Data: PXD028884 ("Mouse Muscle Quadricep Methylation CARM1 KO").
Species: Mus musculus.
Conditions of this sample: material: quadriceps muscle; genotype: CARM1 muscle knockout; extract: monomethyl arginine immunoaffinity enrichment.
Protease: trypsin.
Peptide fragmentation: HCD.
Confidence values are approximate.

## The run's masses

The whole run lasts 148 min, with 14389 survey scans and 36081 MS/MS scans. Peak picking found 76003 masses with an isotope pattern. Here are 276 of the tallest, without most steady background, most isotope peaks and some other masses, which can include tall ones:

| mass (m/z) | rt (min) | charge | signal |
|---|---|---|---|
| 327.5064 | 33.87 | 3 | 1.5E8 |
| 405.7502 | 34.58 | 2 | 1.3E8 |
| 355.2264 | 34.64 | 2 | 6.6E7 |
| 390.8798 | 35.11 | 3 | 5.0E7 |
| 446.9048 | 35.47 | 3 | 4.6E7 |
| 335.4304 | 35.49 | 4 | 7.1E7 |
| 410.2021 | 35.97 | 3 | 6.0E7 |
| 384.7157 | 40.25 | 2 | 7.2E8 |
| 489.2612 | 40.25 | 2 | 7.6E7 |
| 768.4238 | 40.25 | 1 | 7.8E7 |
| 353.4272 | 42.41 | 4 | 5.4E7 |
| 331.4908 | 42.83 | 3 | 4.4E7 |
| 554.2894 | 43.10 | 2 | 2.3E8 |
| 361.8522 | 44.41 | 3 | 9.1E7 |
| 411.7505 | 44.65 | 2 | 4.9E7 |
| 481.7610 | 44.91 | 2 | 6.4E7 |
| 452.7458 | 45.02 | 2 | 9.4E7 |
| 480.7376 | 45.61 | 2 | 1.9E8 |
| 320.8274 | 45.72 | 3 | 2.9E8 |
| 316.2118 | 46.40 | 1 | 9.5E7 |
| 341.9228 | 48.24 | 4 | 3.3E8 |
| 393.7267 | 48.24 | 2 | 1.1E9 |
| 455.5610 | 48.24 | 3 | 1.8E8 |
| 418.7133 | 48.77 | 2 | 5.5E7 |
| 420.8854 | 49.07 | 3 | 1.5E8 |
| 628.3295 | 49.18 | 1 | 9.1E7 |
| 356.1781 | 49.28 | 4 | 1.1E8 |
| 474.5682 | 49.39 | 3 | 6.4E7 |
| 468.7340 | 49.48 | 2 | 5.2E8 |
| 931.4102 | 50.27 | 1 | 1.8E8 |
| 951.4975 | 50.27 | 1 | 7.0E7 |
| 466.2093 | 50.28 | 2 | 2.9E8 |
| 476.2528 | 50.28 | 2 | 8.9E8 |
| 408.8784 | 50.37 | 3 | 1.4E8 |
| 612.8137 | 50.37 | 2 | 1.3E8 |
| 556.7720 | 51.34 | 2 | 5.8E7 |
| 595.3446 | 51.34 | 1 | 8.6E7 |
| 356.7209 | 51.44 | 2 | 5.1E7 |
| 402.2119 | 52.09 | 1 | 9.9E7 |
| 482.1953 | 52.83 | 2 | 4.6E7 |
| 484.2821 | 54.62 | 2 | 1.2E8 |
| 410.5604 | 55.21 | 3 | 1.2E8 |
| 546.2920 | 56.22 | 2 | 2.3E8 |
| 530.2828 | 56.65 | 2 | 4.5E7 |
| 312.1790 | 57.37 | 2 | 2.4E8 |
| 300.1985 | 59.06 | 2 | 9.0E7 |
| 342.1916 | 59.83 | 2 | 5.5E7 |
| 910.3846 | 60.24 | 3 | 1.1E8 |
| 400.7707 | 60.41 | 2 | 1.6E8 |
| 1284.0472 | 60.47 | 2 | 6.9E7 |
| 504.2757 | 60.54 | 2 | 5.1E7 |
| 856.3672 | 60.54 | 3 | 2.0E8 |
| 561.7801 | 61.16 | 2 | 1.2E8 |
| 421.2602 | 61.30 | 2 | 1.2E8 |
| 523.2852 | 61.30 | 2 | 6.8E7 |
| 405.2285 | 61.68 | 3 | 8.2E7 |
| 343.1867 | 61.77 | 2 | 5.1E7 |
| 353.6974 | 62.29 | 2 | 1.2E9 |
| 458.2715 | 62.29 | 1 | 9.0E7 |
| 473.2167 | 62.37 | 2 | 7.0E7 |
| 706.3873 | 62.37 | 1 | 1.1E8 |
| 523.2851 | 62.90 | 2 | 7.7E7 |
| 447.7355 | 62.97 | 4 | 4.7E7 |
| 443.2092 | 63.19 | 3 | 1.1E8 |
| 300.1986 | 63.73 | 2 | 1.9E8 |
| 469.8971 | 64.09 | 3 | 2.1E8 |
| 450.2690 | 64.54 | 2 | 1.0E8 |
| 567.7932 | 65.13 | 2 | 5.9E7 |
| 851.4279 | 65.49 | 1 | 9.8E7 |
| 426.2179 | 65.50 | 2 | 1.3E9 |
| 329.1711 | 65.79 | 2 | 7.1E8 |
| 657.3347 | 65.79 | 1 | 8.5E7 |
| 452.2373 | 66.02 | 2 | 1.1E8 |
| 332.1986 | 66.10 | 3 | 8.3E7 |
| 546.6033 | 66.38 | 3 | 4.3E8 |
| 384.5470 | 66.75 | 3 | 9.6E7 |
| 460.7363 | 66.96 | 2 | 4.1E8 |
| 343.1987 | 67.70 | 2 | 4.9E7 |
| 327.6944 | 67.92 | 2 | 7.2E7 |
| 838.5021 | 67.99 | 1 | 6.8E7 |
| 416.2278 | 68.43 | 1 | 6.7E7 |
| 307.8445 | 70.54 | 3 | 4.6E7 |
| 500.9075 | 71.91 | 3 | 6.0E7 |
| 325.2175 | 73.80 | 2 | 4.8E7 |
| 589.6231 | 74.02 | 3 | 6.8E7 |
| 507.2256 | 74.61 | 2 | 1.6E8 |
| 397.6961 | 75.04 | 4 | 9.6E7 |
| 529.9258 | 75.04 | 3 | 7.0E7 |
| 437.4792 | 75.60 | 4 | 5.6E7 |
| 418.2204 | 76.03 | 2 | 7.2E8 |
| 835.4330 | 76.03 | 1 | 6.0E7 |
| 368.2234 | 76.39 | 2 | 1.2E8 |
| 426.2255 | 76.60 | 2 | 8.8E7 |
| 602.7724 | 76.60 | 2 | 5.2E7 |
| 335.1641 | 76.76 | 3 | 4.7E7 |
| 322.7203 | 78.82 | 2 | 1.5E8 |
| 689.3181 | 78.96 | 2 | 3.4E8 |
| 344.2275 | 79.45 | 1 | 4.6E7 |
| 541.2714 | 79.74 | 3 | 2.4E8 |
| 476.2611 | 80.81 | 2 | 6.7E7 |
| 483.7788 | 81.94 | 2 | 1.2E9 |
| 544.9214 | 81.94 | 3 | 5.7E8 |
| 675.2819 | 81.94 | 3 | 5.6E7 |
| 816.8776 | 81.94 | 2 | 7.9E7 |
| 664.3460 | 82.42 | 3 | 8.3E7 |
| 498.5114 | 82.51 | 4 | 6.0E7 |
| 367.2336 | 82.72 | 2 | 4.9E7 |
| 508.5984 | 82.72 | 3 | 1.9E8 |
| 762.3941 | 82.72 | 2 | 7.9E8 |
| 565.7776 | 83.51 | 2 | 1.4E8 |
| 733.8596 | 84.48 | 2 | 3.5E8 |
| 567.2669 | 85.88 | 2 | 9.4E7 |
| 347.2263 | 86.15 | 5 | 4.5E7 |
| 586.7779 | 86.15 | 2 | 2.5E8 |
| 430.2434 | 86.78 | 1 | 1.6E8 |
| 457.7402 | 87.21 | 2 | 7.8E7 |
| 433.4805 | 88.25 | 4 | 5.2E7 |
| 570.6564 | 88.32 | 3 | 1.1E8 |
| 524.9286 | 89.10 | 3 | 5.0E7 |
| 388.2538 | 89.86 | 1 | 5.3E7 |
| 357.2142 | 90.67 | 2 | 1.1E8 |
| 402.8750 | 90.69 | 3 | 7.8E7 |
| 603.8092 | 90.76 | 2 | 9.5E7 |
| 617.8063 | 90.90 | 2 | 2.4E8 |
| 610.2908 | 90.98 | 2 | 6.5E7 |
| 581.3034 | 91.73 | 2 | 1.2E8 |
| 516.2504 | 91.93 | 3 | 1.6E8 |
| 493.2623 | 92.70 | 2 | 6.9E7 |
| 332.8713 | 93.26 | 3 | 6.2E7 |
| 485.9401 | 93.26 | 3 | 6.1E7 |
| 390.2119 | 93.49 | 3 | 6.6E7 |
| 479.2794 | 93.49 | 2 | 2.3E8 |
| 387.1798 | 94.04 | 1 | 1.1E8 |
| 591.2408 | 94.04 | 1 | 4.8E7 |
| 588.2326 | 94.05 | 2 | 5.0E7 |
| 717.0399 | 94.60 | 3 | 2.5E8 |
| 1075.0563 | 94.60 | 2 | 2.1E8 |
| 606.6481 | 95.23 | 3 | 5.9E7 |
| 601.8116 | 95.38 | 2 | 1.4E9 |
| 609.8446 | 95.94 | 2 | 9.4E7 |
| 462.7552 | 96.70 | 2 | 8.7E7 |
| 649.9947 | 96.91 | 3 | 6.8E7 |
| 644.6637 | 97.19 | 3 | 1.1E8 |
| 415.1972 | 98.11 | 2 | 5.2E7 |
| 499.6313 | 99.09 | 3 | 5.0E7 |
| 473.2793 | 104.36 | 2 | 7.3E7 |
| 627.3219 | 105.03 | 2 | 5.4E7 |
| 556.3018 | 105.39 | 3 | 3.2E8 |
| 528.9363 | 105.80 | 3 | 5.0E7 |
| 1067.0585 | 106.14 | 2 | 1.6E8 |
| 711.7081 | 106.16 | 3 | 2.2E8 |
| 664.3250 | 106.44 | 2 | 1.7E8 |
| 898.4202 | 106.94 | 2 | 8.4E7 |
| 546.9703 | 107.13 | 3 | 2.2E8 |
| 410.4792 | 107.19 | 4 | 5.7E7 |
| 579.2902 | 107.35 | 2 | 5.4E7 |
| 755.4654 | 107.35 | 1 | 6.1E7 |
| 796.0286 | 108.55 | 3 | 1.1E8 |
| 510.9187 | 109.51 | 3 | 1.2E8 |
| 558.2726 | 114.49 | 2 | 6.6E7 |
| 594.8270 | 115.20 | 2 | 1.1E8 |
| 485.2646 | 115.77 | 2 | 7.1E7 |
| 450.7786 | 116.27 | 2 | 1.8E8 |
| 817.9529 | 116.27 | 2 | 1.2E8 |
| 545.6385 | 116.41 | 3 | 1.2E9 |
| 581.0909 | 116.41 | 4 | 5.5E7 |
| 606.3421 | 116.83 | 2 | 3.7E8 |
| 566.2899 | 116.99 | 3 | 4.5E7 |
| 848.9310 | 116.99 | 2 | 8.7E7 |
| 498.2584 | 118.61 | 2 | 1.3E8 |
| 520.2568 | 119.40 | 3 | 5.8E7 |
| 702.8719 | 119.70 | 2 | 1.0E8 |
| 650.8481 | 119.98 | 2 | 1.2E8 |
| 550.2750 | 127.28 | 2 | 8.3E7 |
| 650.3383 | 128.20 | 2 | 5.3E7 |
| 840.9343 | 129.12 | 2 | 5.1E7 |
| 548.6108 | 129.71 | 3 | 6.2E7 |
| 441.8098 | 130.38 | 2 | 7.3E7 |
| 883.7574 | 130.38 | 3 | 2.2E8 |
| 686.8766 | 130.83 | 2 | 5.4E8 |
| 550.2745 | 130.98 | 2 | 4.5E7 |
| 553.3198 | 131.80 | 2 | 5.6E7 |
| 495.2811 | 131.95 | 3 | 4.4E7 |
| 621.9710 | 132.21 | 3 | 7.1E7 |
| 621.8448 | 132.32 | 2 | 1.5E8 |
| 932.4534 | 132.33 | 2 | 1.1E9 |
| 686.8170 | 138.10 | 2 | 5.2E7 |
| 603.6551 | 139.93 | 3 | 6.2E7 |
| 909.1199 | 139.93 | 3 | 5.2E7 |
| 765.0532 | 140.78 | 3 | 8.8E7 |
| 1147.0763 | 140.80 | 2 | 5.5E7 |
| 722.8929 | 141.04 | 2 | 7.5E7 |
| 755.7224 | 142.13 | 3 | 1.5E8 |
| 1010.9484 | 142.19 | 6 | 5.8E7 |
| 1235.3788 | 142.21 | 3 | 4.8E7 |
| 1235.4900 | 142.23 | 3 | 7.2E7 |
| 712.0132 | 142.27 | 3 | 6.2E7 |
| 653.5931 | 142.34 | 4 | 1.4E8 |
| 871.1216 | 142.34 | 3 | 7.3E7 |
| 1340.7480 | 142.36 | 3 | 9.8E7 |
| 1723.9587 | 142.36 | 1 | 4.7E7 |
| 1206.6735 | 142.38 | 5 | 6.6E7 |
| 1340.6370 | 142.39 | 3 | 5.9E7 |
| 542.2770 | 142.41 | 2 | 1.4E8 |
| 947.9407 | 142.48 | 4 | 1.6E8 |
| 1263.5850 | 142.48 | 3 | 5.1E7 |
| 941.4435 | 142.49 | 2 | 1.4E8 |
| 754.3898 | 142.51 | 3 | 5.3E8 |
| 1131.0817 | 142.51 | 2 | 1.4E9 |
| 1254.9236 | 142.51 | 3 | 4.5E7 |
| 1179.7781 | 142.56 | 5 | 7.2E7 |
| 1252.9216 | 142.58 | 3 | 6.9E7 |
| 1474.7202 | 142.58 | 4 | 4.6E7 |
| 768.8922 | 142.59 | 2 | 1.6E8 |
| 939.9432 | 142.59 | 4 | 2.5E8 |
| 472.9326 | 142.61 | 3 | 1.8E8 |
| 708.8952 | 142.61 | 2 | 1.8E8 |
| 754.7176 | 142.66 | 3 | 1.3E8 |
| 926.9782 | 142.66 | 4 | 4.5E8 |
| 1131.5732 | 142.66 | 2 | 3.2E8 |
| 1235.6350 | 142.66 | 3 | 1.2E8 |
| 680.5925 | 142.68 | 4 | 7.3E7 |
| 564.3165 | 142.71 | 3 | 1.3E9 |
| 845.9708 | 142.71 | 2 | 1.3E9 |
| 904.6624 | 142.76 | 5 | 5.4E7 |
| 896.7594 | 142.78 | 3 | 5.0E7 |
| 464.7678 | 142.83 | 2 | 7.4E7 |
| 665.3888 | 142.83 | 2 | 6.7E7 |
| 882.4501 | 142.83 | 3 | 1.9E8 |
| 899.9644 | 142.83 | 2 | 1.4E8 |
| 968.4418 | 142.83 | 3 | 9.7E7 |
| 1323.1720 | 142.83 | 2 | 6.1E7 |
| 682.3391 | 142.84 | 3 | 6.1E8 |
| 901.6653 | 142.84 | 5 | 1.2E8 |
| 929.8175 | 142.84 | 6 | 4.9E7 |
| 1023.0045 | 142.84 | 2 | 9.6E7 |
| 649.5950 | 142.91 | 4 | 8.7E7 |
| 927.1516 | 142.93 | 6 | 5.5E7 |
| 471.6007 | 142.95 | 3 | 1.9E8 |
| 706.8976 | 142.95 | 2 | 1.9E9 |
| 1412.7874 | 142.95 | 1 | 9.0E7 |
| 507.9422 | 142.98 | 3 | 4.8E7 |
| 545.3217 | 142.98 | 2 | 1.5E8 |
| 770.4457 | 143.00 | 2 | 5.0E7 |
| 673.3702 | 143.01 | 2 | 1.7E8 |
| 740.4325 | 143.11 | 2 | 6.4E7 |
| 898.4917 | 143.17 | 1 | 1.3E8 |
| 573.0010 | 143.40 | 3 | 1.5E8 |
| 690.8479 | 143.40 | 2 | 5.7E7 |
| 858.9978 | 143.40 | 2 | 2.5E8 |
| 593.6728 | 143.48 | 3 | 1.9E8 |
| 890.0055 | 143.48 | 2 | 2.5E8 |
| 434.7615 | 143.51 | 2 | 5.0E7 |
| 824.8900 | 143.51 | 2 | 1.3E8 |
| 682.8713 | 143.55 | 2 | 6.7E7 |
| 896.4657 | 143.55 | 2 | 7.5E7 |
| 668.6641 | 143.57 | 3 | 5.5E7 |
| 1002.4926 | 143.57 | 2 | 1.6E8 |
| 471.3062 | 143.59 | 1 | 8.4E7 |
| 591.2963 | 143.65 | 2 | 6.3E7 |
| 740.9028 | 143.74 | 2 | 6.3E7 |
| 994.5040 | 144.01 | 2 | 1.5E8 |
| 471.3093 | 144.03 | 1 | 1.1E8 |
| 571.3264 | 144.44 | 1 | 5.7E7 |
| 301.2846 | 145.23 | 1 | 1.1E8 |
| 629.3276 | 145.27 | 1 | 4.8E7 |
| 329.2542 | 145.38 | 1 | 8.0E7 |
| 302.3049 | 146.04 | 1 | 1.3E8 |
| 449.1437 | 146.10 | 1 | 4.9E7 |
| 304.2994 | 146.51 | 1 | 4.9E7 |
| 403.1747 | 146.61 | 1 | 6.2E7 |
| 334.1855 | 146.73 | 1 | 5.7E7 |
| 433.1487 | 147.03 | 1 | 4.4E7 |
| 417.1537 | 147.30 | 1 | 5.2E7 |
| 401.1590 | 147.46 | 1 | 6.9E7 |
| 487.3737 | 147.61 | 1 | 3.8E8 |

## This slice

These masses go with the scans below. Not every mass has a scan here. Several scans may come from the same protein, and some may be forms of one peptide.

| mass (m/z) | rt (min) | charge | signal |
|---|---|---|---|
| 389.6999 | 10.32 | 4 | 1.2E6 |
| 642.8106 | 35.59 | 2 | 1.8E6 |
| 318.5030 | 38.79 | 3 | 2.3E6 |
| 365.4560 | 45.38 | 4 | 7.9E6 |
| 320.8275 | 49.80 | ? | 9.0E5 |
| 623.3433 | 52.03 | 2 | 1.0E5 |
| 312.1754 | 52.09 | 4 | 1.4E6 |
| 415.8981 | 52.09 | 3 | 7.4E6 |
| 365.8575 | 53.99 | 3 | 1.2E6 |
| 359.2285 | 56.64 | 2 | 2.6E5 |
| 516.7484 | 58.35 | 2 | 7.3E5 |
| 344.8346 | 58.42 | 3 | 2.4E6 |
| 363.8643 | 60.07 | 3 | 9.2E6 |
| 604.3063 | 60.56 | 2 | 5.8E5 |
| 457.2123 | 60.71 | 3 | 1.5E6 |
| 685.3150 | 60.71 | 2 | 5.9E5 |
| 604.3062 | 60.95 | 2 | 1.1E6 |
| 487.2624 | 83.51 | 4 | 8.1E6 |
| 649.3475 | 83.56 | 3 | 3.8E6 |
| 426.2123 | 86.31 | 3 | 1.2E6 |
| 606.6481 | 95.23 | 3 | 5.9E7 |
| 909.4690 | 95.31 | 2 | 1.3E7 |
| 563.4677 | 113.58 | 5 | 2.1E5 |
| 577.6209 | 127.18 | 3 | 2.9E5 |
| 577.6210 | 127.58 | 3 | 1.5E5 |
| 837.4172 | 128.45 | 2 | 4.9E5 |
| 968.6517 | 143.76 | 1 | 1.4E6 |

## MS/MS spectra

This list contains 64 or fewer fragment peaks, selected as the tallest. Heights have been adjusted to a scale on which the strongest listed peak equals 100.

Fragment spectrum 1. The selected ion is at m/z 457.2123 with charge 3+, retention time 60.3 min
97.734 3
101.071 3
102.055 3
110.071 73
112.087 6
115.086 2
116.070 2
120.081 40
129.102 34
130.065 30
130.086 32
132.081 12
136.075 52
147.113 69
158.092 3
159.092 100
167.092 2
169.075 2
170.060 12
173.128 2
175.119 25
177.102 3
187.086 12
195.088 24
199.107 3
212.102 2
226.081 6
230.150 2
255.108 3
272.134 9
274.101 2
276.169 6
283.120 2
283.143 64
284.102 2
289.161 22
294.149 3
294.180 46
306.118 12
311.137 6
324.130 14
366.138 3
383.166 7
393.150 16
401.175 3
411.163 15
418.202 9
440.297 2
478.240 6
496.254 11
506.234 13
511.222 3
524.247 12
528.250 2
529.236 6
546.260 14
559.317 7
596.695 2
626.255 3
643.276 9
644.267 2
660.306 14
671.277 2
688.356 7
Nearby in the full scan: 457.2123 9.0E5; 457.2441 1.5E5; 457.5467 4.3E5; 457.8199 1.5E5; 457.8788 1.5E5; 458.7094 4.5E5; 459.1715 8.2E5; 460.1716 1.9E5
Best hit: HGESLWNQENR (almost certain)
Source protein: Phosphoglycerate mutase 2 (Pgam2, O70250)
Marked peaks: 159.092 Imm-W, 110.071 Imm-H, 175.119 y1, 195.088 b2, 289.161 y2, 393.150 b4-H2O, 411.163 b4, 660.306 y5, 546.260 y4, 324.130 b3, 506.234 b5-H2O, 306.118 b3-H2O, 524.247 b5, 496.254 a5, 272.134 y2-NH3, 418.202 y3, 643.276 y5-NH3, 383.166 a4, 112.087 Imm-R-NH3, 529.236 y4-NH3, 158.092 y1-NH3, 101.071 Imm-Q, 102.055 Imm-E, 401.175 y3-NH3, 528.250 y4-H2O, 167.092 a2, 274.101 GES internal

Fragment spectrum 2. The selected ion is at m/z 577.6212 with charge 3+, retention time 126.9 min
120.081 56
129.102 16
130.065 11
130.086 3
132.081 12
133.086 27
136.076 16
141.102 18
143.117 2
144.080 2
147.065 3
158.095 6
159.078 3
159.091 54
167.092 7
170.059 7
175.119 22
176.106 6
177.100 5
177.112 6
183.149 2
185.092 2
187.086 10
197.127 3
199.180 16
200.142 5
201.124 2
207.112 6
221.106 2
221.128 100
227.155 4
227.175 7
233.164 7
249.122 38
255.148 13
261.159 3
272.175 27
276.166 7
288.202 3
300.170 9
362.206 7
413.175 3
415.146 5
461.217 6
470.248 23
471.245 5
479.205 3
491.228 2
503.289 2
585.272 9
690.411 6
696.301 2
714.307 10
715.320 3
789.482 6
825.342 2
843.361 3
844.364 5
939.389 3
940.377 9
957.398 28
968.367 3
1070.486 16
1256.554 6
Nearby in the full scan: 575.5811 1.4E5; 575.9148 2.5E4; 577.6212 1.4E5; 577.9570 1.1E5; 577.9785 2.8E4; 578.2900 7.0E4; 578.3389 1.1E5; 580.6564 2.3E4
Best hit: TFLIWINEEDH(cam)TR (more likely than not)
Source protein: Creatine kinase S-type, mitochondrial (Ckmt2, Q6P8J7), if the peptide is right
Marked peaks: 221.128 a2, 120.081 Imm-F, 159.091 Imm-W, 249.122 b2, 957.398 y7, 272.175 IW-CO internal, 470.248 y3, 175.119 y1, 1070.486 y8, 199.180 LI-CO internal, 714.307 y5, 300.170 IW internal, 940.377 y7-NH3, 585.272 y4, 276.166 y2, 362.206 b3, 227.175 LI internal, 233.164 FL-CO internal, 1256.554 y9, 158.095 y1-NH3, 843.361 y6, 261.159 FL internal, 413.175 y6-H2O^2+, 479.205 y7^2+, 939.389 y7-H2O, 825.342 y6-H2O, 696.301 y5-H2O

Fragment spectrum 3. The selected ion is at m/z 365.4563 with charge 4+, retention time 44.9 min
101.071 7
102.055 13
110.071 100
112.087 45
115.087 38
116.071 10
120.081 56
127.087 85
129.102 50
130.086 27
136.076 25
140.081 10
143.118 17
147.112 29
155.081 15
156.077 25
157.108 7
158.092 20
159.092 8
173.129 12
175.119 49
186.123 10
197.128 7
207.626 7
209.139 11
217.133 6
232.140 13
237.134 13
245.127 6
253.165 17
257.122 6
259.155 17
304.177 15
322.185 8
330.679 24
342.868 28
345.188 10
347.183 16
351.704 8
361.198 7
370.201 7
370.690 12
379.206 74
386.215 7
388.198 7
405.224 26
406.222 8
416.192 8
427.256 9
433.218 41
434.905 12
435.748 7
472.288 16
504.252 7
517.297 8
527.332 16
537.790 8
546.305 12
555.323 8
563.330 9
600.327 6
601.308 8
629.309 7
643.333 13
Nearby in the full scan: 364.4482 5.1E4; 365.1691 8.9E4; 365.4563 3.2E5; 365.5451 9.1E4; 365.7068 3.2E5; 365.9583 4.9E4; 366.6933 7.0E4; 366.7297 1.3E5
Best hit: no peptide assigned

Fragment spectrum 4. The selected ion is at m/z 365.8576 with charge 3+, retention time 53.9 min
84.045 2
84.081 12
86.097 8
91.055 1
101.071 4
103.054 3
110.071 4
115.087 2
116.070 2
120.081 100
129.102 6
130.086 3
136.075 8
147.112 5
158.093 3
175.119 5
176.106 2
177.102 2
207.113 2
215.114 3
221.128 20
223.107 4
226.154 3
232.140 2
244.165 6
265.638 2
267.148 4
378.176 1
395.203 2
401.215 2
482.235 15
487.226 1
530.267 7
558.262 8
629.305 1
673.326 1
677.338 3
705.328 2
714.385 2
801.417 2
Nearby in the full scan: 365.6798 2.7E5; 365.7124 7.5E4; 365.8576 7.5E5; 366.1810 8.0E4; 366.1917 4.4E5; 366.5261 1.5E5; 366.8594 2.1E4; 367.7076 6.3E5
Best hit: FFSGDR(me)GAPK (less likely); alternatively FFSGD(me)RGAPK (less likely)
The site of the modification is ambiguous.
Source protein: Isoform 4 of Myelin basic protein (Mbp, P04370-4) (or a close relative), if the peptide is right
Marked peaks (best match): 120.081 Imm-F, 84.081 Imm-K-NH3, 129.102 y1-H2O, 244.165 y2, 147.112 y1, 267.148 a2, 226.154 y2-H2O, 130.086 y1-NH3, 801.417 y8, 714.385 y7, 401.215 y8^2+

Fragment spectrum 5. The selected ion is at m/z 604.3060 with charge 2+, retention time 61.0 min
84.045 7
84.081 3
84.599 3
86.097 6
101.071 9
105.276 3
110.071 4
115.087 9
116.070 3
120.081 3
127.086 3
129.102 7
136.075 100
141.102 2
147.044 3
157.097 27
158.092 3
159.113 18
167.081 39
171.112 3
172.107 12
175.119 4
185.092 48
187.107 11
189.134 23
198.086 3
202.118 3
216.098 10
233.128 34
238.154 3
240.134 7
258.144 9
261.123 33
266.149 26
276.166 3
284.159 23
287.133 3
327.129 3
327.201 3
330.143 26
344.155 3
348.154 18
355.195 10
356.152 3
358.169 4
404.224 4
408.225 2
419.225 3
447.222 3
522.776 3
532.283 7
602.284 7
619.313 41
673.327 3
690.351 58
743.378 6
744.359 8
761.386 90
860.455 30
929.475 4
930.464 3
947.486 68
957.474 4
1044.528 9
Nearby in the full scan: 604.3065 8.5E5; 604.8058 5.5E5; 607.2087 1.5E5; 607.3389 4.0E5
Best hit: YPSVAASQQSR(me) (highly likely)
Source protein: Paxillin (Pxn, A0A1D5RMM8)
Marked peaks: 136.075 Imm-Y, 761.386 y7, 947.486 y9, 690.351 y6, 185.092 PS internal, 619.313 y5, 167.081 PS-H2O internal, 233.128 a2, 261.123 b2, 860.455 y8, 157.097 PS-CO internal, 266.149 PSV-H2O internal, 330.143 b3-H2O, 189.134 y1, 284.159 PSV internal, 159.113 SV-CO internal, 348.154 b3, 172.107 y1-NH3, 187.107 SV internal, 355.195 PSVA internal, 216.098 SQ internal, 258.144 SVA internal, 101.071 Imm-Q, 744.359 y7-NH3, 532.283 y4, 602.284 y5-NH3, 240.134 SVA-H2O internal, 84.045 Imm-Q-NH3, 743.378 y7-H2O, 929.475 y9-H2O, 358.169 AASQ internal, 404.224 y3, 522.776 y10^2+, 276.166 y2, 673.327 y6-NH3, 171.112 VA internal, 198.086 SQ-H2O internal, 419.225 a4, 344.155 SQQ internal, 447.222 b4, 930.464 y9-NH3, 287.133 ASQ internal

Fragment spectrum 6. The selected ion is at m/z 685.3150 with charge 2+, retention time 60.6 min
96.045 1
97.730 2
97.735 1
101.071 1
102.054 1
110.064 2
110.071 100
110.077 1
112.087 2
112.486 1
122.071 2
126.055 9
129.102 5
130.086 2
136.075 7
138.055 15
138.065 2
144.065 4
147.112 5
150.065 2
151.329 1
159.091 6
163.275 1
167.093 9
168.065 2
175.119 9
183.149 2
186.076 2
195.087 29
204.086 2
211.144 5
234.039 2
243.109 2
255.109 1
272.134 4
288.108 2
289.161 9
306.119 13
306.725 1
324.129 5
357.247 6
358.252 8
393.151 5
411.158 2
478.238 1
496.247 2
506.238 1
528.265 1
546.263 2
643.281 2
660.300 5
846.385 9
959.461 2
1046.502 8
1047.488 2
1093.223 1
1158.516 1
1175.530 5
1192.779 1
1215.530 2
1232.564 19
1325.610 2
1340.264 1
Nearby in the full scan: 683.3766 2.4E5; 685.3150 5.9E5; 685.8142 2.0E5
Same neutral mass as scan 1, at another charge and at about the same time. Recurring here: scan 1's b2, b3, b4, y1, y2, y4 and y5.
Best hit: HGESLWNQENR (almost certain)
Source protein: Phosphoglycerate mutase 2 (Pgam2, O70250)
Marked peaks: 110.071 Imm-H, 195.087 b2, 1232.564 y10, 306.119 b3-H2O, 175.119 y1, 846.385 y6, 289.161 y2, 167.093 a2, 1046.502 y8, 159.091 Imm-W, 1175.530 y9, 324.129 b3, 393.151 b4-H2O, 660.300 y5, 272.134 y2-NH3, 959.461 y7, 546.263 y4, 411.158 b4, 112.087 Imm-R-NH3, 1215.530 y10-NH3, 243.109 NQ internal, 643.281 y5-NH3, 506.238 b5-H2O, 1158.516 y9-NH3, 101.071 Imm-Q, 102.054 Imm-E

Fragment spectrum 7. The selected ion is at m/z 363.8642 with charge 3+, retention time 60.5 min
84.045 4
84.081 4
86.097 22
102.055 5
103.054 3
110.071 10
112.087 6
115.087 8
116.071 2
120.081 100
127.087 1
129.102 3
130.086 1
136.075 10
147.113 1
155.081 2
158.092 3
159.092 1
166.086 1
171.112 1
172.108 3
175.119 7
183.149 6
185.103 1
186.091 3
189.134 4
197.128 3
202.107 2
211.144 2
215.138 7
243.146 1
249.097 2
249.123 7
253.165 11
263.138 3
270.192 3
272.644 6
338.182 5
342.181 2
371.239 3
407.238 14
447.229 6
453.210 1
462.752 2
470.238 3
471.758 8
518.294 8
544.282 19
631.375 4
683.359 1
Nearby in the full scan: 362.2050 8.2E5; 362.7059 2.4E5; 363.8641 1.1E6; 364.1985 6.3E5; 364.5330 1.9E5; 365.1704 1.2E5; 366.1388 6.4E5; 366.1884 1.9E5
Best hit: FELRPGSGGR(me) (highly likely)
Source protein: 5-oxoprolinase (Oplah, Q8K010)
Marked peaks: 120.081 Imm-F, 86.097 Imm-L/I, 544.282 y6, 407.238 y8^2+, 471.758 y9^2+, 249.123 a2, 272.644 y6^2+, 447.229 y5, 112.087 Imm-R-NH3, 102.055 Imm-E, 189.134 y1, 84.045 Imm-E-H2O, 172.108 y1-NH3, 270.192 LR internal, 462.752 y9-H2O^2+, 155.081 PG internal, 342.181 b6-NH3^2+, 127.087 PG-CO internal

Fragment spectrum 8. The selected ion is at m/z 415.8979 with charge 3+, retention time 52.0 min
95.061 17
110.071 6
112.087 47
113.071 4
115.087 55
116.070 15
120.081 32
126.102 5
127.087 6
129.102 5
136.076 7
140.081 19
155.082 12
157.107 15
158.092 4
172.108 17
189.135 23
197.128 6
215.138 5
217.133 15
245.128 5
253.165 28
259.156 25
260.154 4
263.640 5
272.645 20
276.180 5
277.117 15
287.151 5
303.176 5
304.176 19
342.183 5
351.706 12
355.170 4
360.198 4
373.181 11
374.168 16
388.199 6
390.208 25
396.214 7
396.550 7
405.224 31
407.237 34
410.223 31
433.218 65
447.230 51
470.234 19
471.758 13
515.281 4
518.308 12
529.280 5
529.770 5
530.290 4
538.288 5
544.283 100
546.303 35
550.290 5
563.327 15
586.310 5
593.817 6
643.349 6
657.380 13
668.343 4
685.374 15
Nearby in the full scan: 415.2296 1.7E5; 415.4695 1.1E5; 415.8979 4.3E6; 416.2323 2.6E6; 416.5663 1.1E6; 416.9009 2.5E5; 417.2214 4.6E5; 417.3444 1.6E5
Against scan 7, this peptide measures about 156.10 Da heavier. Shared peaks include scan 7's y1, y5, y6, y6^2+, y8^2+ and y9^2+.
Best hit: RFELRPGSGGR(me) (highly likely)
Source protein: 5-oxoprolinase (Oplah, Q8K010)
Marked peaks: 544.283 y6, 433.218 b3, 447.230 y5, 112.087 Imm-R-NH3, 546.303 b4, 407.237 y8^2+, 120.081 Imm-F, 405.224 a3, 410.223 prec-NH3^3+, 390.208 y4, 189.135 y1, 272.645 y6^2+, 304.176 b2, 172.108 y1-NH3, 685.374 b5-NH3, 277.117 FE internal, 471.758 y9^2+, 518.308 a4, 351.706 b5^2+, 155.082 PG internal, 373.181 y4-NH3, 127.087 PG-CO internal, 287.151 b2-NH3, 342.183 y7-NH3^2+, 263.640 y6-H2O^2+, 529.280 b10^2+, 276.180 a2, 303.176 y3

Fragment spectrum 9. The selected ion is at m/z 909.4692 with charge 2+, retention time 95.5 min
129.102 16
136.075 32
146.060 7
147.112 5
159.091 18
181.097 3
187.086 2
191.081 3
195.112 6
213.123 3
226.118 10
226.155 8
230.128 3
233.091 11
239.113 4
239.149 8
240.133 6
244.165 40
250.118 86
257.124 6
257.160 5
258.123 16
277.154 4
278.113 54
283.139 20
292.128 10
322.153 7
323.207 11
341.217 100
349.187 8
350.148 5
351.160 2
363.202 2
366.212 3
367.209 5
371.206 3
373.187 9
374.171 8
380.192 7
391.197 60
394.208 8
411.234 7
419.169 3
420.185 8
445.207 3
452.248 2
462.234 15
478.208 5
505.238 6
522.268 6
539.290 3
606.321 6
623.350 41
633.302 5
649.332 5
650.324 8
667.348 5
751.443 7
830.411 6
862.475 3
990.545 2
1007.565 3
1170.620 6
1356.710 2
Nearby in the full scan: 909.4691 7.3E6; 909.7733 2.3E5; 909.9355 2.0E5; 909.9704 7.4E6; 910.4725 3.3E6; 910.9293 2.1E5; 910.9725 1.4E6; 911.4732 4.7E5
Best hit: NYLAWYQQKPGQPPK (almost certain)
Source protein: Immunoglobulin kappa variable 8-28 (Igkv8-28, A0A0G2JE47)
Marked peaks: 341.217 y3, 250.118 a2, 391.197 b3, 278.113 b2, 623.350 y6, 244.165 y2, 136.075 Imm-Y, 283.139 PGQ internal, 159.091 Imm-W, 258.123 AW internal, 129.102 y1-H2O, 462.234 b4, 323.207 y3-H2O, 226.118 QP internal, 292.128 YQ internal, 373.187 b3-H2O, 226.155 y2-H2O, 374.171 b3-NH3, 420.185 YQQ internal, 751.443 y7, 322.153 WY-CO internal, 380.192 PGQP internal, 411.234 QKPG internal, 195.112 PP internal, 1170.620 y10, 257.124 QQ internal, 606.321 y6-NH3, 147.112 y1, 478.208 WYQ internal, 257.160 QK internal, 350.148 WY internal, 277.154 YL internal, 1007.565 y9, 862.475 y8-NH3, 445.207 b4-NH3, 230.128 AW-CO internal, 371.206 LAW internal, 1356.710 y11, 363.202 a3, 452.248 y4-NH3

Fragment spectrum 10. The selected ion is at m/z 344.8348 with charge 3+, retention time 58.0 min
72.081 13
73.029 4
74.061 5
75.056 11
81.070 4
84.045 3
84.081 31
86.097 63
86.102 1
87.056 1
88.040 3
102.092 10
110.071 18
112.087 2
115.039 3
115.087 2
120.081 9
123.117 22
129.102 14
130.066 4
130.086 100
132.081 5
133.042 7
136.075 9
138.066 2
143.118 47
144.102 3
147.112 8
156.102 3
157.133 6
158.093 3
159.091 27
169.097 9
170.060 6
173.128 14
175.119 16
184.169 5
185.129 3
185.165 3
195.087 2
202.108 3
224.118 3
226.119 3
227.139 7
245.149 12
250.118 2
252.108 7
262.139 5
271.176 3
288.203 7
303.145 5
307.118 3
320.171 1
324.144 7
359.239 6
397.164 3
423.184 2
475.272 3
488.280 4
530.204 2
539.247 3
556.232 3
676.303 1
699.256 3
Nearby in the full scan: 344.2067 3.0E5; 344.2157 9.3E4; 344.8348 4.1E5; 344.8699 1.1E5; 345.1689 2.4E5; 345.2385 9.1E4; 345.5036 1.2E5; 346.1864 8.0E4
Best hit: GIWHNYDK (highly likely)
Source protein: Creatine kinase S-type, mitochondrial (Ckmt2, Q6P8J7)
Marked peaks: 130.086 y1-NH3, 86.097 Imm-L/I, 143.118 a2, 84.081 Imm-K-NH3, 159.091 Imm-W, 110.071 Imm-H, 129.102 y1-H2O, 136.075 Imm-Y, 147.112 y1, 324.144 WH internal, 252.108 HN internal, 262.139 y2, 74.061 y1^2+, 88.040 Imm-D, 539.247 y4, 423.184 y6-NH3^2+, 87.056 Imm-N, 676.303 y5

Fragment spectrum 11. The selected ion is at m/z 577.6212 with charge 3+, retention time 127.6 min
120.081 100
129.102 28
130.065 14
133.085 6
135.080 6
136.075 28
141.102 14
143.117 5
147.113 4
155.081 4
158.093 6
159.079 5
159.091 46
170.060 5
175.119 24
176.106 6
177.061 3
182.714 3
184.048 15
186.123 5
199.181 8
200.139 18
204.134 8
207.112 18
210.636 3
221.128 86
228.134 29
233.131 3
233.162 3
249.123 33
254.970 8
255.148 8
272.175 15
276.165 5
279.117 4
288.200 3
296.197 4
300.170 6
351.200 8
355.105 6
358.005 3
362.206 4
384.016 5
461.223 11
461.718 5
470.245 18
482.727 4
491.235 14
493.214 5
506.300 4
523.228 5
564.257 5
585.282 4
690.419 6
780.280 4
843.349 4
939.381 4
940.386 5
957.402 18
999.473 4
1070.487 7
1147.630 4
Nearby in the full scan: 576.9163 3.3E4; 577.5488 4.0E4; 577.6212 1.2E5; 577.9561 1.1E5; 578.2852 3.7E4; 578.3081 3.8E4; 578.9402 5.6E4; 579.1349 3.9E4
Best hit: TFLIWINEEDH(cam)TR (more likely than not)
Source protein: Creatine kinase S-type, mitochondrial (Ckmt2, Q6P8J7), if the peptide is right
Marked peaks: 120.081 Imm-F, 221.128 a2, 159.091 Imm-W, 249.123 b2, 228.134 IN internal, 175.119 y1, 470.245 y3, 957.402 y7, 200.139 IN-CO internal, 272.175 IW-CO internal, 1070.487 y8, 158.093 y1-NH3, 300.170 IW internal, 276.165 y2, 940.386 y7-NH3, 585.282 y4, 939.381 y7-H2O, 362.206 b3, 843.349 y6

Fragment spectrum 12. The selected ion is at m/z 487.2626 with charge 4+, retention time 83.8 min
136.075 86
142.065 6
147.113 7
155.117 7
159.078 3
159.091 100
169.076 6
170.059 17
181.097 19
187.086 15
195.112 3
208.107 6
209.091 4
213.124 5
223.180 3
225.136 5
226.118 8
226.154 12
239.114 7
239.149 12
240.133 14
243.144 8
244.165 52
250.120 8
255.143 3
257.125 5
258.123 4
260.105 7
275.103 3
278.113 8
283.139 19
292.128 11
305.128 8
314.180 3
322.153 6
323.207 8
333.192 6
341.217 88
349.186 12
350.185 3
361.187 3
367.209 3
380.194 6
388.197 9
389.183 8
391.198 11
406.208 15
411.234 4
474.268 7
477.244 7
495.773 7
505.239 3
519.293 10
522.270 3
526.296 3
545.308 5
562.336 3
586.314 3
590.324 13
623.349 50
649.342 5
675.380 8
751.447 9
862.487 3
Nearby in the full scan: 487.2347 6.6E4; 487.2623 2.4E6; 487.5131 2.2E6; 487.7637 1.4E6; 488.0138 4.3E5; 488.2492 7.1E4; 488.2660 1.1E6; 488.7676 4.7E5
Relative to scan 9, the neutral mass is about 128.10 Da heavier. Shared peaks include scan 9's y1, y2, y3, y6 and y7. Shifted by that mass: scan 9's b2 to 406.208 (b3 here), b3 to 519.293 (b4 here), b4 to 590.324 (b5 here).
Best hit: KNYLAWYQQKPGQPPK (almost certain)
Source protein: Immunoglobulin kappa variable 8-28 (Igkv8-28, A0A0G2JE47)
Marked peaks: 159.091 Imm-W, 341.217 y3, 136.075 Imm-Y, 244.165 y2, 623.349 y6, 283.139 PGQ internal, 406.208 b3, 590.324 b5, 226.154 y2-H2O, 292.128 YQ internal, 391.198 NYL internal, 519.293 b4, 388.197 b3-H2O, 751.447 y7, 243.144 b2, 389.183 b3-NH3, 323.207 y3-H2O, 250.120 NY-CO internal, 226.118 b2-NH3, 278.113 NY internal, 147.113 y1, 477.244 PGQPP internal, 495.773 y9-NH3^2+, 380.194 b6-NH3^2+, 257.125 QQ internal, 649.342 prec^3+, 225.136 b2-H2O, 258.123 AW internal, 411.234 QKPG internal, 526.296 y5, 562.336 a5, 195.112 PP internal

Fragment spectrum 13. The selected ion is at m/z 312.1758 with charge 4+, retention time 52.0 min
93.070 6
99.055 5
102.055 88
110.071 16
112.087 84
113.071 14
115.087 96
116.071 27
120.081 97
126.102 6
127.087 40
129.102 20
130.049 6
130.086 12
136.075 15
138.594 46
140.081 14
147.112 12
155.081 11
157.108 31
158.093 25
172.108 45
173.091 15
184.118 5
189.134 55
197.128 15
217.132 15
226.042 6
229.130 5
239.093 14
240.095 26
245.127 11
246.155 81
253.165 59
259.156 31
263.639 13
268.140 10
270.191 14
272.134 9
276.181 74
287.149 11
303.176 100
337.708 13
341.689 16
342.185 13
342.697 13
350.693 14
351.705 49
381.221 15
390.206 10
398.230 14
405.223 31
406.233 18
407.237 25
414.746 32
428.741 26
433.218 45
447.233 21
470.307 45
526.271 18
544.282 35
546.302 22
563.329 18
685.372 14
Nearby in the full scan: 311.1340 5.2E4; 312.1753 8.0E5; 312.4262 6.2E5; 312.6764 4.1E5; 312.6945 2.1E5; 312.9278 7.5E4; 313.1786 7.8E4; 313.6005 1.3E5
The same neutral mass as scan 8, at another charge and at about the same time. Shared peaks include scan 8's b4, b5^2+, y1, y3, y4, y5, y6 and y8^2+.
Best hit: RFELRPGSGGR(me) (highly likely)
Source protein: 5-oxoprolinase (Oplah, Q8K010)
Marked peaks: 303.176 y3, 120.081 Imm-F, 102.055 Imm-E, 112.087 Imm-R-NH3, 246.155 y2, 276.181 a2, 189.134 y1, 351.705 b5^2+, 172.108 y1-NH3, 433.218 b3, 127.087 PG-CO internal, 544.282 y6, 405.223 a3, 428.741 b7^2+, 407.237 y8^2+, 546.302 b4, 447.233 y5, 526.271 y6-H2O, 341.689 y7-H2O^2+, 350.693 y7^2+, 685.372 b5-NH3, 270.191 LR internal, 398.230 y8-H2O^2+, 342.185 y7-NH3^2+, 263.639 y6-H2O^2+, 342.697 b5-H2O^2+, 155.081 PG internal, 287.149 b2-NH3, 390.206 y4, 229.130 y2-NH3

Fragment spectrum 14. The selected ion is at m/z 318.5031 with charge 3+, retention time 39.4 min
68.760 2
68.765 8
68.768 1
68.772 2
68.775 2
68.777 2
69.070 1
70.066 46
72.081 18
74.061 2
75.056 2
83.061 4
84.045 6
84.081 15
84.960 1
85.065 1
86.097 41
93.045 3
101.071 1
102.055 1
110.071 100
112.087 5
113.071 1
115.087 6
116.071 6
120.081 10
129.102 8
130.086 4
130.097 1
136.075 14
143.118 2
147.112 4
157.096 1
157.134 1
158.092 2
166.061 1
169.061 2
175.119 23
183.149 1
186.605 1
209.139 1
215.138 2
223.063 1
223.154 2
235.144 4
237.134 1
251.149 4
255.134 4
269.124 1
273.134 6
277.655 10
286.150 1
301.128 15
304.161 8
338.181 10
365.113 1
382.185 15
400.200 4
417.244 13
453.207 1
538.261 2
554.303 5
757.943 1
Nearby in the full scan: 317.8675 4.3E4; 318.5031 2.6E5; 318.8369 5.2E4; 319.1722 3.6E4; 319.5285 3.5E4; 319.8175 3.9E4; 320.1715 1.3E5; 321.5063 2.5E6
Best hit: HYVHLER (almost certain)
Source protein: Glycogen debranching enzyme (Agl, F8VPN4)
Marked peaks: 110.071 Imm-H, 86.097 Imm-L/I, 175.119 y1, 72.081 Imm-V, 301.128 b2, 382.185 b3-H2O, 136.075 Imm-Y, 417.244 y3, 277.655 y4^2+, 304.161 y2, 84.045 Imm-E-H2O, 273.134 a2, 554.303 y4, 112.087 Imm-R-NH3, 400.200 b3, 251.149 HL internal, 158.092 y1-NH3, 223.154 HL-CO internal, 237.134 VH internal, 102.055 Imm-E, 209.139 VH-CO internal, 286.150 y2-H2O

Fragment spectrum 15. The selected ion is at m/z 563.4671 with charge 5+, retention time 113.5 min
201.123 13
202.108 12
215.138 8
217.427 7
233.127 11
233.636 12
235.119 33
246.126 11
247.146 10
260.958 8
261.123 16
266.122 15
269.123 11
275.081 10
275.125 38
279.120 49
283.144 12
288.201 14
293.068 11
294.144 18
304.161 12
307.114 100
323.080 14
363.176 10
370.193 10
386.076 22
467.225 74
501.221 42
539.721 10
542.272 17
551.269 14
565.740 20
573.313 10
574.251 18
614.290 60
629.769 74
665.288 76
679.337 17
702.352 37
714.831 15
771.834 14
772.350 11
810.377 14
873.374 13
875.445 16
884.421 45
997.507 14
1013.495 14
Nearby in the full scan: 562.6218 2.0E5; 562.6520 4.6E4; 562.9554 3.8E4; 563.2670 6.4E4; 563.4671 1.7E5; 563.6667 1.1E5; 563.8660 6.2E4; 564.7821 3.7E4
Best hit: HHLTSC(cam)HQEQAVNC(cam)LLGNVFYER as its M+1 isotope (almost certain)
Source protein: Glycogen debranching enzyme (Agl, F8VPN4)
Marked peaks: 665.288 b11^2+, 467.225 y3, 629.769 b10^2+, 614.290 y4, 884.421 y7, 501.221 b8^2+, 275.125 b2, 565.740 b9^2+, 714.831 b12^2+, 266.122 HQ internal, 997.507 y8, 810.377 y6-NH3, 771.834 b13^2+, 873.374 b7, 304.161 y2, 370.193 b3-H2O, 275.081 NC(cam) internal, 215.138 LT internal

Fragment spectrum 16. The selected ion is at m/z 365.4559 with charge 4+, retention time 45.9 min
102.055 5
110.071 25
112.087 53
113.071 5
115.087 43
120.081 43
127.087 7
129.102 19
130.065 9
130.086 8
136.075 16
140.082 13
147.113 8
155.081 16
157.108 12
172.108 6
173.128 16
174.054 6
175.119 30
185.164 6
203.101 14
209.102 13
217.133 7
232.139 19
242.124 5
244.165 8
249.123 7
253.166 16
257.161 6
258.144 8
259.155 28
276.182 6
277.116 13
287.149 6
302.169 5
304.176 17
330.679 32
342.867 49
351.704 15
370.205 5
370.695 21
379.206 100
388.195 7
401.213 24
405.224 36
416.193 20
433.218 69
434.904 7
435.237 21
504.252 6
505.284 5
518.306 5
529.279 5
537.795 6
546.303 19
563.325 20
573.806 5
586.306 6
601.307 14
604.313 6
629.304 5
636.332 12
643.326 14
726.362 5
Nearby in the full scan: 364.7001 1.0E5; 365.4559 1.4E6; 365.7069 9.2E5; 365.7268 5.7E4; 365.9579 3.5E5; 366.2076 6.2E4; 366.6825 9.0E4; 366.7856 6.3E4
Against scan 13, the neutral mass is about 213.12 Da heavier. Shared peaks include scan 13's b3, b4 and b5^2+.
Best hit: RFELRPGSGGR(me)GR (highly likely)
Source protein: 5-oxoprolinase (Oplah, Q8K010)
Marked peaks: 379.206 y8^2+, 433.218 b3, 112.087 Imm-R-NH3, 342.867 y10^3+, 120.081 Imm-F, 405.224 a3, 330.679 y7^2+, 175.119 y1, 370.695 y8-NH3^2+, 416.193 b3-NH3, 232.139 y2, 546.303 b4, 304.176 b2, 155.081 PG internal, 351.704 b5^2+, 643.326 y7-NH3, 277.116 FE internal, 157.108 y1-H2O, 127.087 PG-CO internal, 249.123 FE-CO internal, 434.904 y12^3+, 287.149 b2-NH3, 276.182 a2, 586.306 y6-NH3, 102.055 Imm-E, 518.306 a4, 302.169 y6^2+, 529.279 b10^2+, 505.284 y10-NH3^2+

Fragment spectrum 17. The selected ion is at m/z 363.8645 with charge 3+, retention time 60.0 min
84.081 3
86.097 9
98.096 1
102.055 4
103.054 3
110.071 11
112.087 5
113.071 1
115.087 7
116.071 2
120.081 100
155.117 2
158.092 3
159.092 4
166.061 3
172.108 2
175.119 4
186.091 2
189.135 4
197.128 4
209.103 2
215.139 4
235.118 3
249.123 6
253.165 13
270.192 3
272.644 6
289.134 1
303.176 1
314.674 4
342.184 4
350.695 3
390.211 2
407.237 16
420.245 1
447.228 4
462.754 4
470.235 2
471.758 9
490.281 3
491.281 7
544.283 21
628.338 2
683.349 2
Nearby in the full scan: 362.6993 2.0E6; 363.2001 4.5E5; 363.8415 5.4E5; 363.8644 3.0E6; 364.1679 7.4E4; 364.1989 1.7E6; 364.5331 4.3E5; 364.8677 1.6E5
Same precursor as scan 7. Recurring here: scan 7's y1, y5, y6, y6^2+, y8^2+ and y9^2+.
Best hit: FELRPGSGGR(me) (more likely than not)
Source protein: 5-oxoprolinase (Oplah, Q8K010), if the peptide is right
Marked peaks: 120.081 Imm-F, 544.283 y6, 407.237 y8^2+, 86.097 Imm-L/I, 471.758 y9^2+, 272.644 y6^2+, 249.123 a2, 112.087 Imm-R-NH3, 102.055 Imm-E, 447.228 y5, 189.135 y1, 462.754 y9-H2O^2+, 270.192 LR internal, 350.695 b6^2+, 172.108 y1-NH3, 683.349 b6-NH3, 390.211 y4, 303.176 y3

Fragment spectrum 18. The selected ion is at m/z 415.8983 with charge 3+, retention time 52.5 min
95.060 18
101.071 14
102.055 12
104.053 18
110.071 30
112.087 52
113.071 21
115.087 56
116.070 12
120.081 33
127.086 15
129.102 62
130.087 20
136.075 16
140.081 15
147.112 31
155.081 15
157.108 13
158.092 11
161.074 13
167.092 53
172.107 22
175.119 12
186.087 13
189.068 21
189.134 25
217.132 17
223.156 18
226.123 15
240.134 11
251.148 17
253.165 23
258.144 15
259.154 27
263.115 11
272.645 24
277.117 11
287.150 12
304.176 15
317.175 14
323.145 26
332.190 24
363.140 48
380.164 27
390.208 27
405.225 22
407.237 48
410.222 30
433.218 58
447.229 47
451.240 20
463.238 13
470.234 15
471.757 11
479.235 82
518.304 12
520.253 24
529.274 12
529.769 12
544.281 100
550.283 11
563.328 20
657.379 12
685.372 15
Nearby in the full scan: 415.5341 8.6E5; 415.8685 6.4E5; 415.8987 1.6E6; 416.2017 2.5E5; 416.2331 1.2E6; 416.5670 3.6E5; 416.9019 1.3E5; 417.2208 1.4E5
Same neutral mass as scan 13, in a different charge state and at about the same time. The peaks in common include scan 13's b3, y1, y4, y5, y6 and y8^2+.
Best hit: RFELRPGSGGR(me) (more likely than not)
Source protein: 5-oxoprolinase (Oplah, Q8K010), if the peptide is right
Marked peaks: 544.281 y6, 433.218 b3, 112.087 Imm-R-NH3, 407.237 y8^2+, 447.229 y5, 120.081 Imm-F, 410.222 prec-NH3^3+, 390.208 y4, 189.134 y1, 272.645 y6^2+, 405.225 a3, 172.107 y1-NH3, 304.176 b2, 685.372 b5-NH3, 529.274 b10^2+, 287.150 b2-NH3, 102.055 Imm-E, 471.757 y9^2+

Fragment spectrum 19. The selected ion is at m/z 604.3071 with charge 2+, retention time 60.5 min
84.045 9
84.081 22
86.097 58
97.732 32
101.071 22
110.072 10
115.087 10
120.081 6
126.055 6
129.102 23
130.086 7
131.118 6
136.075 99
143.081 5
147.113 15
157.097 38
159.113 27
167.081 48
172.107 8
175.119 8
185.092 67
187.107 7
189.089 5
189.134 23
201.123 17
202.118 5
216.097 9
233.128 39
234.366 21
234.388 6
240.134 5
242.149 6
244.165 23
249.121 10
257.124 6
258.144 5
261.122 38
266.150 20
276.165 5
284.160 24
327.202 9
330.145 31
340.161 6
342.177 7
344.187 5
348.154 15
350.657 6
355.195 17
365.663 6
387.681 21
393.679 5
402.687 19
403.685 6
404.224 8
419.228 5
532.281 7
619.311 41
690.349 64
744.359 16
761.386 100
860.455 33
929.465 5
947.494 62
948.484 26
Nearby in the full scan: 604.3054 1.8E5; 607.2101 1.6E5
The same precursor as scan 5. Recurring here: that scan's y2, y3, y4, y5, y6, y7, y8 and y9.
Best hit: YPSVAASQQSR(me) (highly likely)
Source protein: Paxillin (Pxn, A0A1D5RMM8)
Marked peaks: 761.386 y7, 136.075 Imm-Y, 185.092 PS internal, 690.349 y6, 947.494 y9, 167.081 PS-H2O internal, 619.311 y5, 233.128 a2, 157.097 PS-CO internal, 261.122 b2, 860.455 y8, 330.145 b3-H2O, 159.113 SV-CO internal, 284.160 PSV internal, 189.134 y1, 101.071 Imm-Q, 266.150 PSV-H2O internal, 355.195 PSVA internal, 744.359 y7-NH3, 348.154 b3, 115.087 AA-CO internal, 216.097 SQ internal, 84.045 Imm-Q-NH3, 404.224 y3, 172.107 y1-NH3, 187.107 SV internal, 532.281 y4, 242.149 VAA internal, 257.124 QQ internal, 143.081 AA internal, 258.144 SVA internal, 240.134 SVA-H2O internal, 276.165 y2

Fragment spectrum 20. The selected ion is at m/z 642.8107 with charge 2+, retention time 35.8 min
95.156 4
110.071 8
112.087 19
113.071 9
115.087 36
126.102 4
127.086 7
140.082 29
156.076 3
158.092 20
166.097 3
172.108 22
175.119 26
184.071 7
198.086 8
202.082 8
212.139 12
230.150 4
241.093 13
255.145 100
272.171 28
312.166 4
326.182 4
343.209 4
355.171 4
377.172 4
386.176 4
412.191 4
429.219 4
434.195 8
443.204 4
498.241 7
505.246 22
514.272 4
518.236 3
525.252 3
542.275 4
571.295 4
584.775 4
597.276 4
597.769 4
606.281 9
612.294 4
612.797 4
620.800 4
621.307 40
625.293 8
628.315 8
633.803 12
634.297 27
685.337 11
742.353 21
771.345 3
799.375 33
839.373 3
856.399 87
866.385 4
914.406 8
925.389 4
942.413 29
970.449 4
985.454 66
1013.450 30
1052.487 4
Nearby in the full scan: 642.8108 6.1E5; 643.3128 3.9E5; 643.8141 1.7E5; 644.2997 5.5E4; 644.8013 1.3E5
Best hit: (cam)-GTGRGGGGGGGGGAPR (more likely than not)
Source protein: Serine/arginine-rich splicing factor 1 (Srsf1, Q6PDM2), if the peptide is right
Marked peaks: 255.145 y2-NH3, 856.399 y12, 985.454 a14, 799.375 y11, 1013.450 b14, 942.413 b13, 272.171 y2, 634.297 prec-NH3^2+, 175.119 y1, 742.353 y10, 158.092 y1-NH3, 112.087 Imm-R-NH3, 633.803 prec-H2O^2+, 685.337 y9, 198.086 b2-H2O, 628.315 y8, 434.195 b12-H2O^2+, 498.241 y13-NH3^2+, 377.172 b10-H2O^2+, 571.295 y7, 412.191 b4-NH3, 326.182 y3-NH3, 386.176 b10^2+, 1052.487 y14-NH3, 925.389 b13-NH3, 514.272 y6, 429.219 b4, 343.209 y3, 443.204 b12^2+, 839.373 y12-NH3, 771.345 b10, 525.252 b6-H2O

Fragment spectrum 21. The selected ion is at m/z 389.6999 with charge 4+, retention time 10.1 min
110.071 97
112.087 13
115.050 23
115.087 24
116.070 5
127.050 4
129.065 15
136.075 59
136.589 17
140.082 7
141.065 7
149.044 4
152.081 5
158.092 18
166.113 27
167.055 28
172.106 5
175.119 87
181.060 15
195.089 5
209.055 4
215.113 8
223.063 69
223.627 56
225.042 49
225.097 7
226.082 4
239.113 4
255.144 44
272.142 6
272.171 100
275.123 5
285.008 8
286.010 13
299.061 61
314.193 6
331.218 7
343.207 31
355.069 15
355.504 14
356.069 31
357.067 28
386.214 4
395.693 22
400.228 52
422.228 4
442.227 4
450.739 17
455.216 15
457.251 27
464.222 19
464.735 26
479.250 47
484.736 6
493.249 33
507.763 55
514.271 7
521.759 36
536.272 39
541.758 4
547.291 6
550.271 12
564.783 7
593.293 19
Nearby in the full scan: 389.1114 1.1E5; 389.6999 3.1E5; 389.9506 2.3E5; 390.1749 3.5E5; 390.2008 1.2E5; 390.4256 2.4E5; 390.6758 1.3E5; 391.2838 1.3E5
Best hit: SGR(me)GTGR(me)GGGGGGGGGAPR (more likely than not)
Source protein: Serine/arginine-rich splicing factor 1 (Srsf1, Q6PDM2), if the peptide is right
Marked peaks: 272.171 y2, 175.119 y1, 400.228 y4, 255.144 y2-NH3, 521.759 b13^2+, 493.249 b12^2+, 343.207 y3, 457.251 y5, 464.735 b11^2+, 158.092 b3^2+, 136.589 y2^2+, 112.087 Imm-R-NH3, 550.271 b14^2+, 514.271 y6, 484.736 b12-NH3^2+, 172.106 y3^2+, 127.050 b2-H2O, 541.758 b14-NH3^2+, 386.214 GR(me)GT internal

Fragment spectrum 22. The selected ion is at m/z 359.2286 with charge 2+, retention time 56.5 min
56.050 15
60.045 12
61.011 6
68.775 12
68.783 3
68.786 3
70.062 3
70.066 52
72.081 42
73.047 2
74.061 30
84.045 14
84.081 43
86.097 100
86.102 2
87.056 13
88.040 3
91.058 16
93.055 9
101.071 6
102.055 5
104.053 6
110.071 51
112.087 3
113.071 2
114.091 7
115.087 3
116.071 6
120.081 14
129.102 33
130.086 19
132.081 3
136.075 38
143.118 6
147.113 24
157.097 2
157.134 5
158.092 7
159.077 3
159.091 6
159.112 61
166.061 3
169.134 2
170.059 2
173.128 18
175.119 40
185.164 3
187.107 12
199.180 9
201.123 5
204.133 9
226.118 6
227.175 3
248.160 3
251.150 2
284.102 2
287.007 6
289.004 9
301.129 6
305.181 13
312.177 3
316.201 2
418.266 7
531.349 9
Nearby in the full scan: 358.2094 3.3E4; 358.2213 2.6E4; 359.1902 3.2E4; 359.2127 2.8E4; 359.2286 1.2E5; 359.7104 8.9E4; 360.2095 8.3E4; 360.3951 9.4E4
Best hit: SVLIGTK (about even); alternatively SVLLGTK (about even)
The I/L forms fit the peaks equally well.
Source protein: Perilipin-4 (Plin4, O88492)
Marked peaks (best match): 86.097 Imm-L/I, 159.112 a2, 84.081 Imm-K-NH3, 72.081 Imm-V, 129.102 y1-H2O, 74.061 Imm-T, 147.113 y1, 130.086 y1-NH3, 305.181 y3, 187.107 b2, 60.045 a1, 531.349 y5, 418.266 y4, 201.123 y4-NH3^2+, 248.160 y2

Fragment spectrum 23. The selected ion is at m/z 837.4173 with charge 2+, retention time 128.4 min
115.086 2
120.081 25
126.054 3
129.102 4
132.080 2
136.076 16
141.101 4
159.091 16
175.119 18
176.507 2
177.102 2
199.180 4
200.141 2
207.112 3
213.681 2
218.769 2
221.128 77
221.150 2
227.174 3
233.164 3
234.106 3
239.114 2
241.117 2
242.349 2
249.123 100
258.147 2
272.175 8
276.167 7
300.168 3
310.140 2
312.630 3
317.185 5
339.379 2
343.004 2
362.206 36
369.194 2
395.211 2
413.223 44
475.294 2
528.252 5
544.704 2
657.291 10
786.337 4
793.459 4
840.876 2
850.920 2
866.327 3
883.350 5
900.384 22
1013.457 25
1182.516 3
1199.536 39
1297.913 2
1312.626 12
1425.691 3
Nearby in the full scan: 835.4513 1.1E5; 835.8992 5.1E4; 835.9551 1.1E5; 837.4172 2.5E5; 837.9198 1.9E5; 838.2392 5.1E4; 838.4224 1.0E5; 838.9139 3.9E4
Best hit: TFLIWINEEDHTR (almost certain)
Source protein: Creatine kinase S-type, mitochondrial (Ckmt2, Q6P8J7)
Marked peaks: 249.123 b2, 221.128 a2, 413.223 y3, 1199.536 y9, 362.206 b3, 1013.457 y8, 120.081 Imm-F, 900.384 y7, 175.119 y1, 159.091 Imm-W, 1312.626 y10, 657.291 y5, 272.175 IW-CO internal, 276.167 y2, 528.252 y4, 883.350 y7-NH3, 786.337 y6, 199.180 LI-CO internal, 1425.691 y11, 227.174 LI internal, 300.168 IW internal, 1182.516 y9-NH3, 475.294 b4, 239.114 HT internal, 395.211 y3-H2O

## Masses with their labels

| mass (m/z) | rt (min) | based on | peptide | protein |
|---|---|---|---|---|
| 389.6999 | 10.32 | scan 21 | SGR(me)GTGR(me)GGGGGGGGGAPR (uncertain) | Srsf1, if the peptide is right |
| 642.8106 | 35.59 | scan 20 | (cam)-GTGRGGGGGGGGGAPR (uncertain) | Srsf1, if the peptide is right |
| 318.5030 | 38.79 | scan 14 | HYVHLER | Agl |
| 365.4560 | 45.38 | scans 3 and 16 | RFELRPGSGGR(me)GR | Oplah |
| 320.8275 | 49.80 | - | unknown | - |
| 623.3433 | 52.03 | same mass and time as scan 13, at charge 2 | RFELRPGSGGR(me) | Oplah |
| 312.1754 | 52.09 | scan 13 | RFELRPGSGGR(me) | Oplah |
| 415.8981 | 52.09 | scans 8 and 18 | RFELRPGSGGR(me) | Oplah |
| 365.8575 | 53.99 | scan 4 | FFSGDR(me)GAPK (only a guess) | Mbp (or a close relative), if the peptide is right |
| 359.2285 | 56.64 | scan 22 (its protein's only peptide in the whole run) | SVLIGTK (I or L uncertain) | Plin4 (rests on one peptide) |
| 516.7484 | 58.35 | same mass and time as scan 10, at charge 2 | GIWHNYDK | Ckmt2 |
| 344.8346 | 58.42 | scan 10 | GIWHNYDK | Ckmt2 |
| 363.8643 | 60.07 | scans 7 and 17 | FELRPGSGGR(me) | Oplah |
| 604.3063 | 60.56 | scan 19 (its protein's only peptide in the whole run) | YPSVAASQQSR(me) | Pxn (rests on one peptide) |
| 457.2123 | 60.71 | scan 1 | HGESLWNQENR | Pgam2 |
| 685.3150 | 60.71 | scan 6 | HGESLWNQENR | Pgam2 |
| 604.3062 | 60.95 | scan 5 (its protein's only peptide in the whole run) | YPSVAASQQSR(me) | Pxn (rests on one peptide) |
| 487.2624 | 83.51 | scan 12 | KNYLAWYQQKPGQPPK | Igkv8-28 |
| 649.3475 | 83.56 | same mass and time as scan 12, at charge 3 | KNYLAWYQQKPGQPPK | Igkv8-28 |
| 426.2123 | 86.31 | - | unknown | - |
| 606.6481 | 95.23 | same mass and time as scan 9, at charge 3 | NYLAWYQQKPGQPPK | Igkv8-28 |
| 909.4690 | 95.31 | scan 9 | NYLAWYQQKPGQPPK | Igkv8-28 |
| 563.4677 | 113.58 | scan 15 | HHLTSC(cam)HQEQAVNC(cam)LLGNVFYER as its M+1 isotope | Agl |
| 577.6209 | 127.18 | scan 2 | TFLIWINEEDH(cam)TR (uncertain) | Ckmt2, if the peptide is right |
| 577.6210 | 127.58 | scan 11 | TFLIWINEEDH(cam)TR (uncertain) | Ckmt2, if the peptide is right |
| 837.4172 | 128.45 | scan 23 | TFLIWINEEDHTR | Ckmt2 |
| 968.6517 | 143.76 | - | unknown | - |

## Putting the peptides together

- Scans 7, 8, 13 and 16: 3 peptides of 5-oxoprolinase (Oplah, Q8K010). These scans cover residues 1161-1173 of its 1288 residues. Scans 17 and 18 may belong here too.
- Scans 9 and 12: 2 peptides of Immunoglobulin kappa variable 8-28 (Igkv8-28, A0A0G2JE47). These scans cover residues 56-71 of its 121 residues.
- Scans 10 and 23: 2 peptides of Creatine kinase S-type, mitochondrial (Ckmt2, Q6P8J7). These scans cover residues 250-270 of its 419 residues. Scans 2 and 11 may belong here too.
- Scans 14 and 15: 2 peptides of Glycogen debranching enzyme (Agl, F8VPN4). These scans cover residues 386-408 and 1488-1494 of its 1532 residues.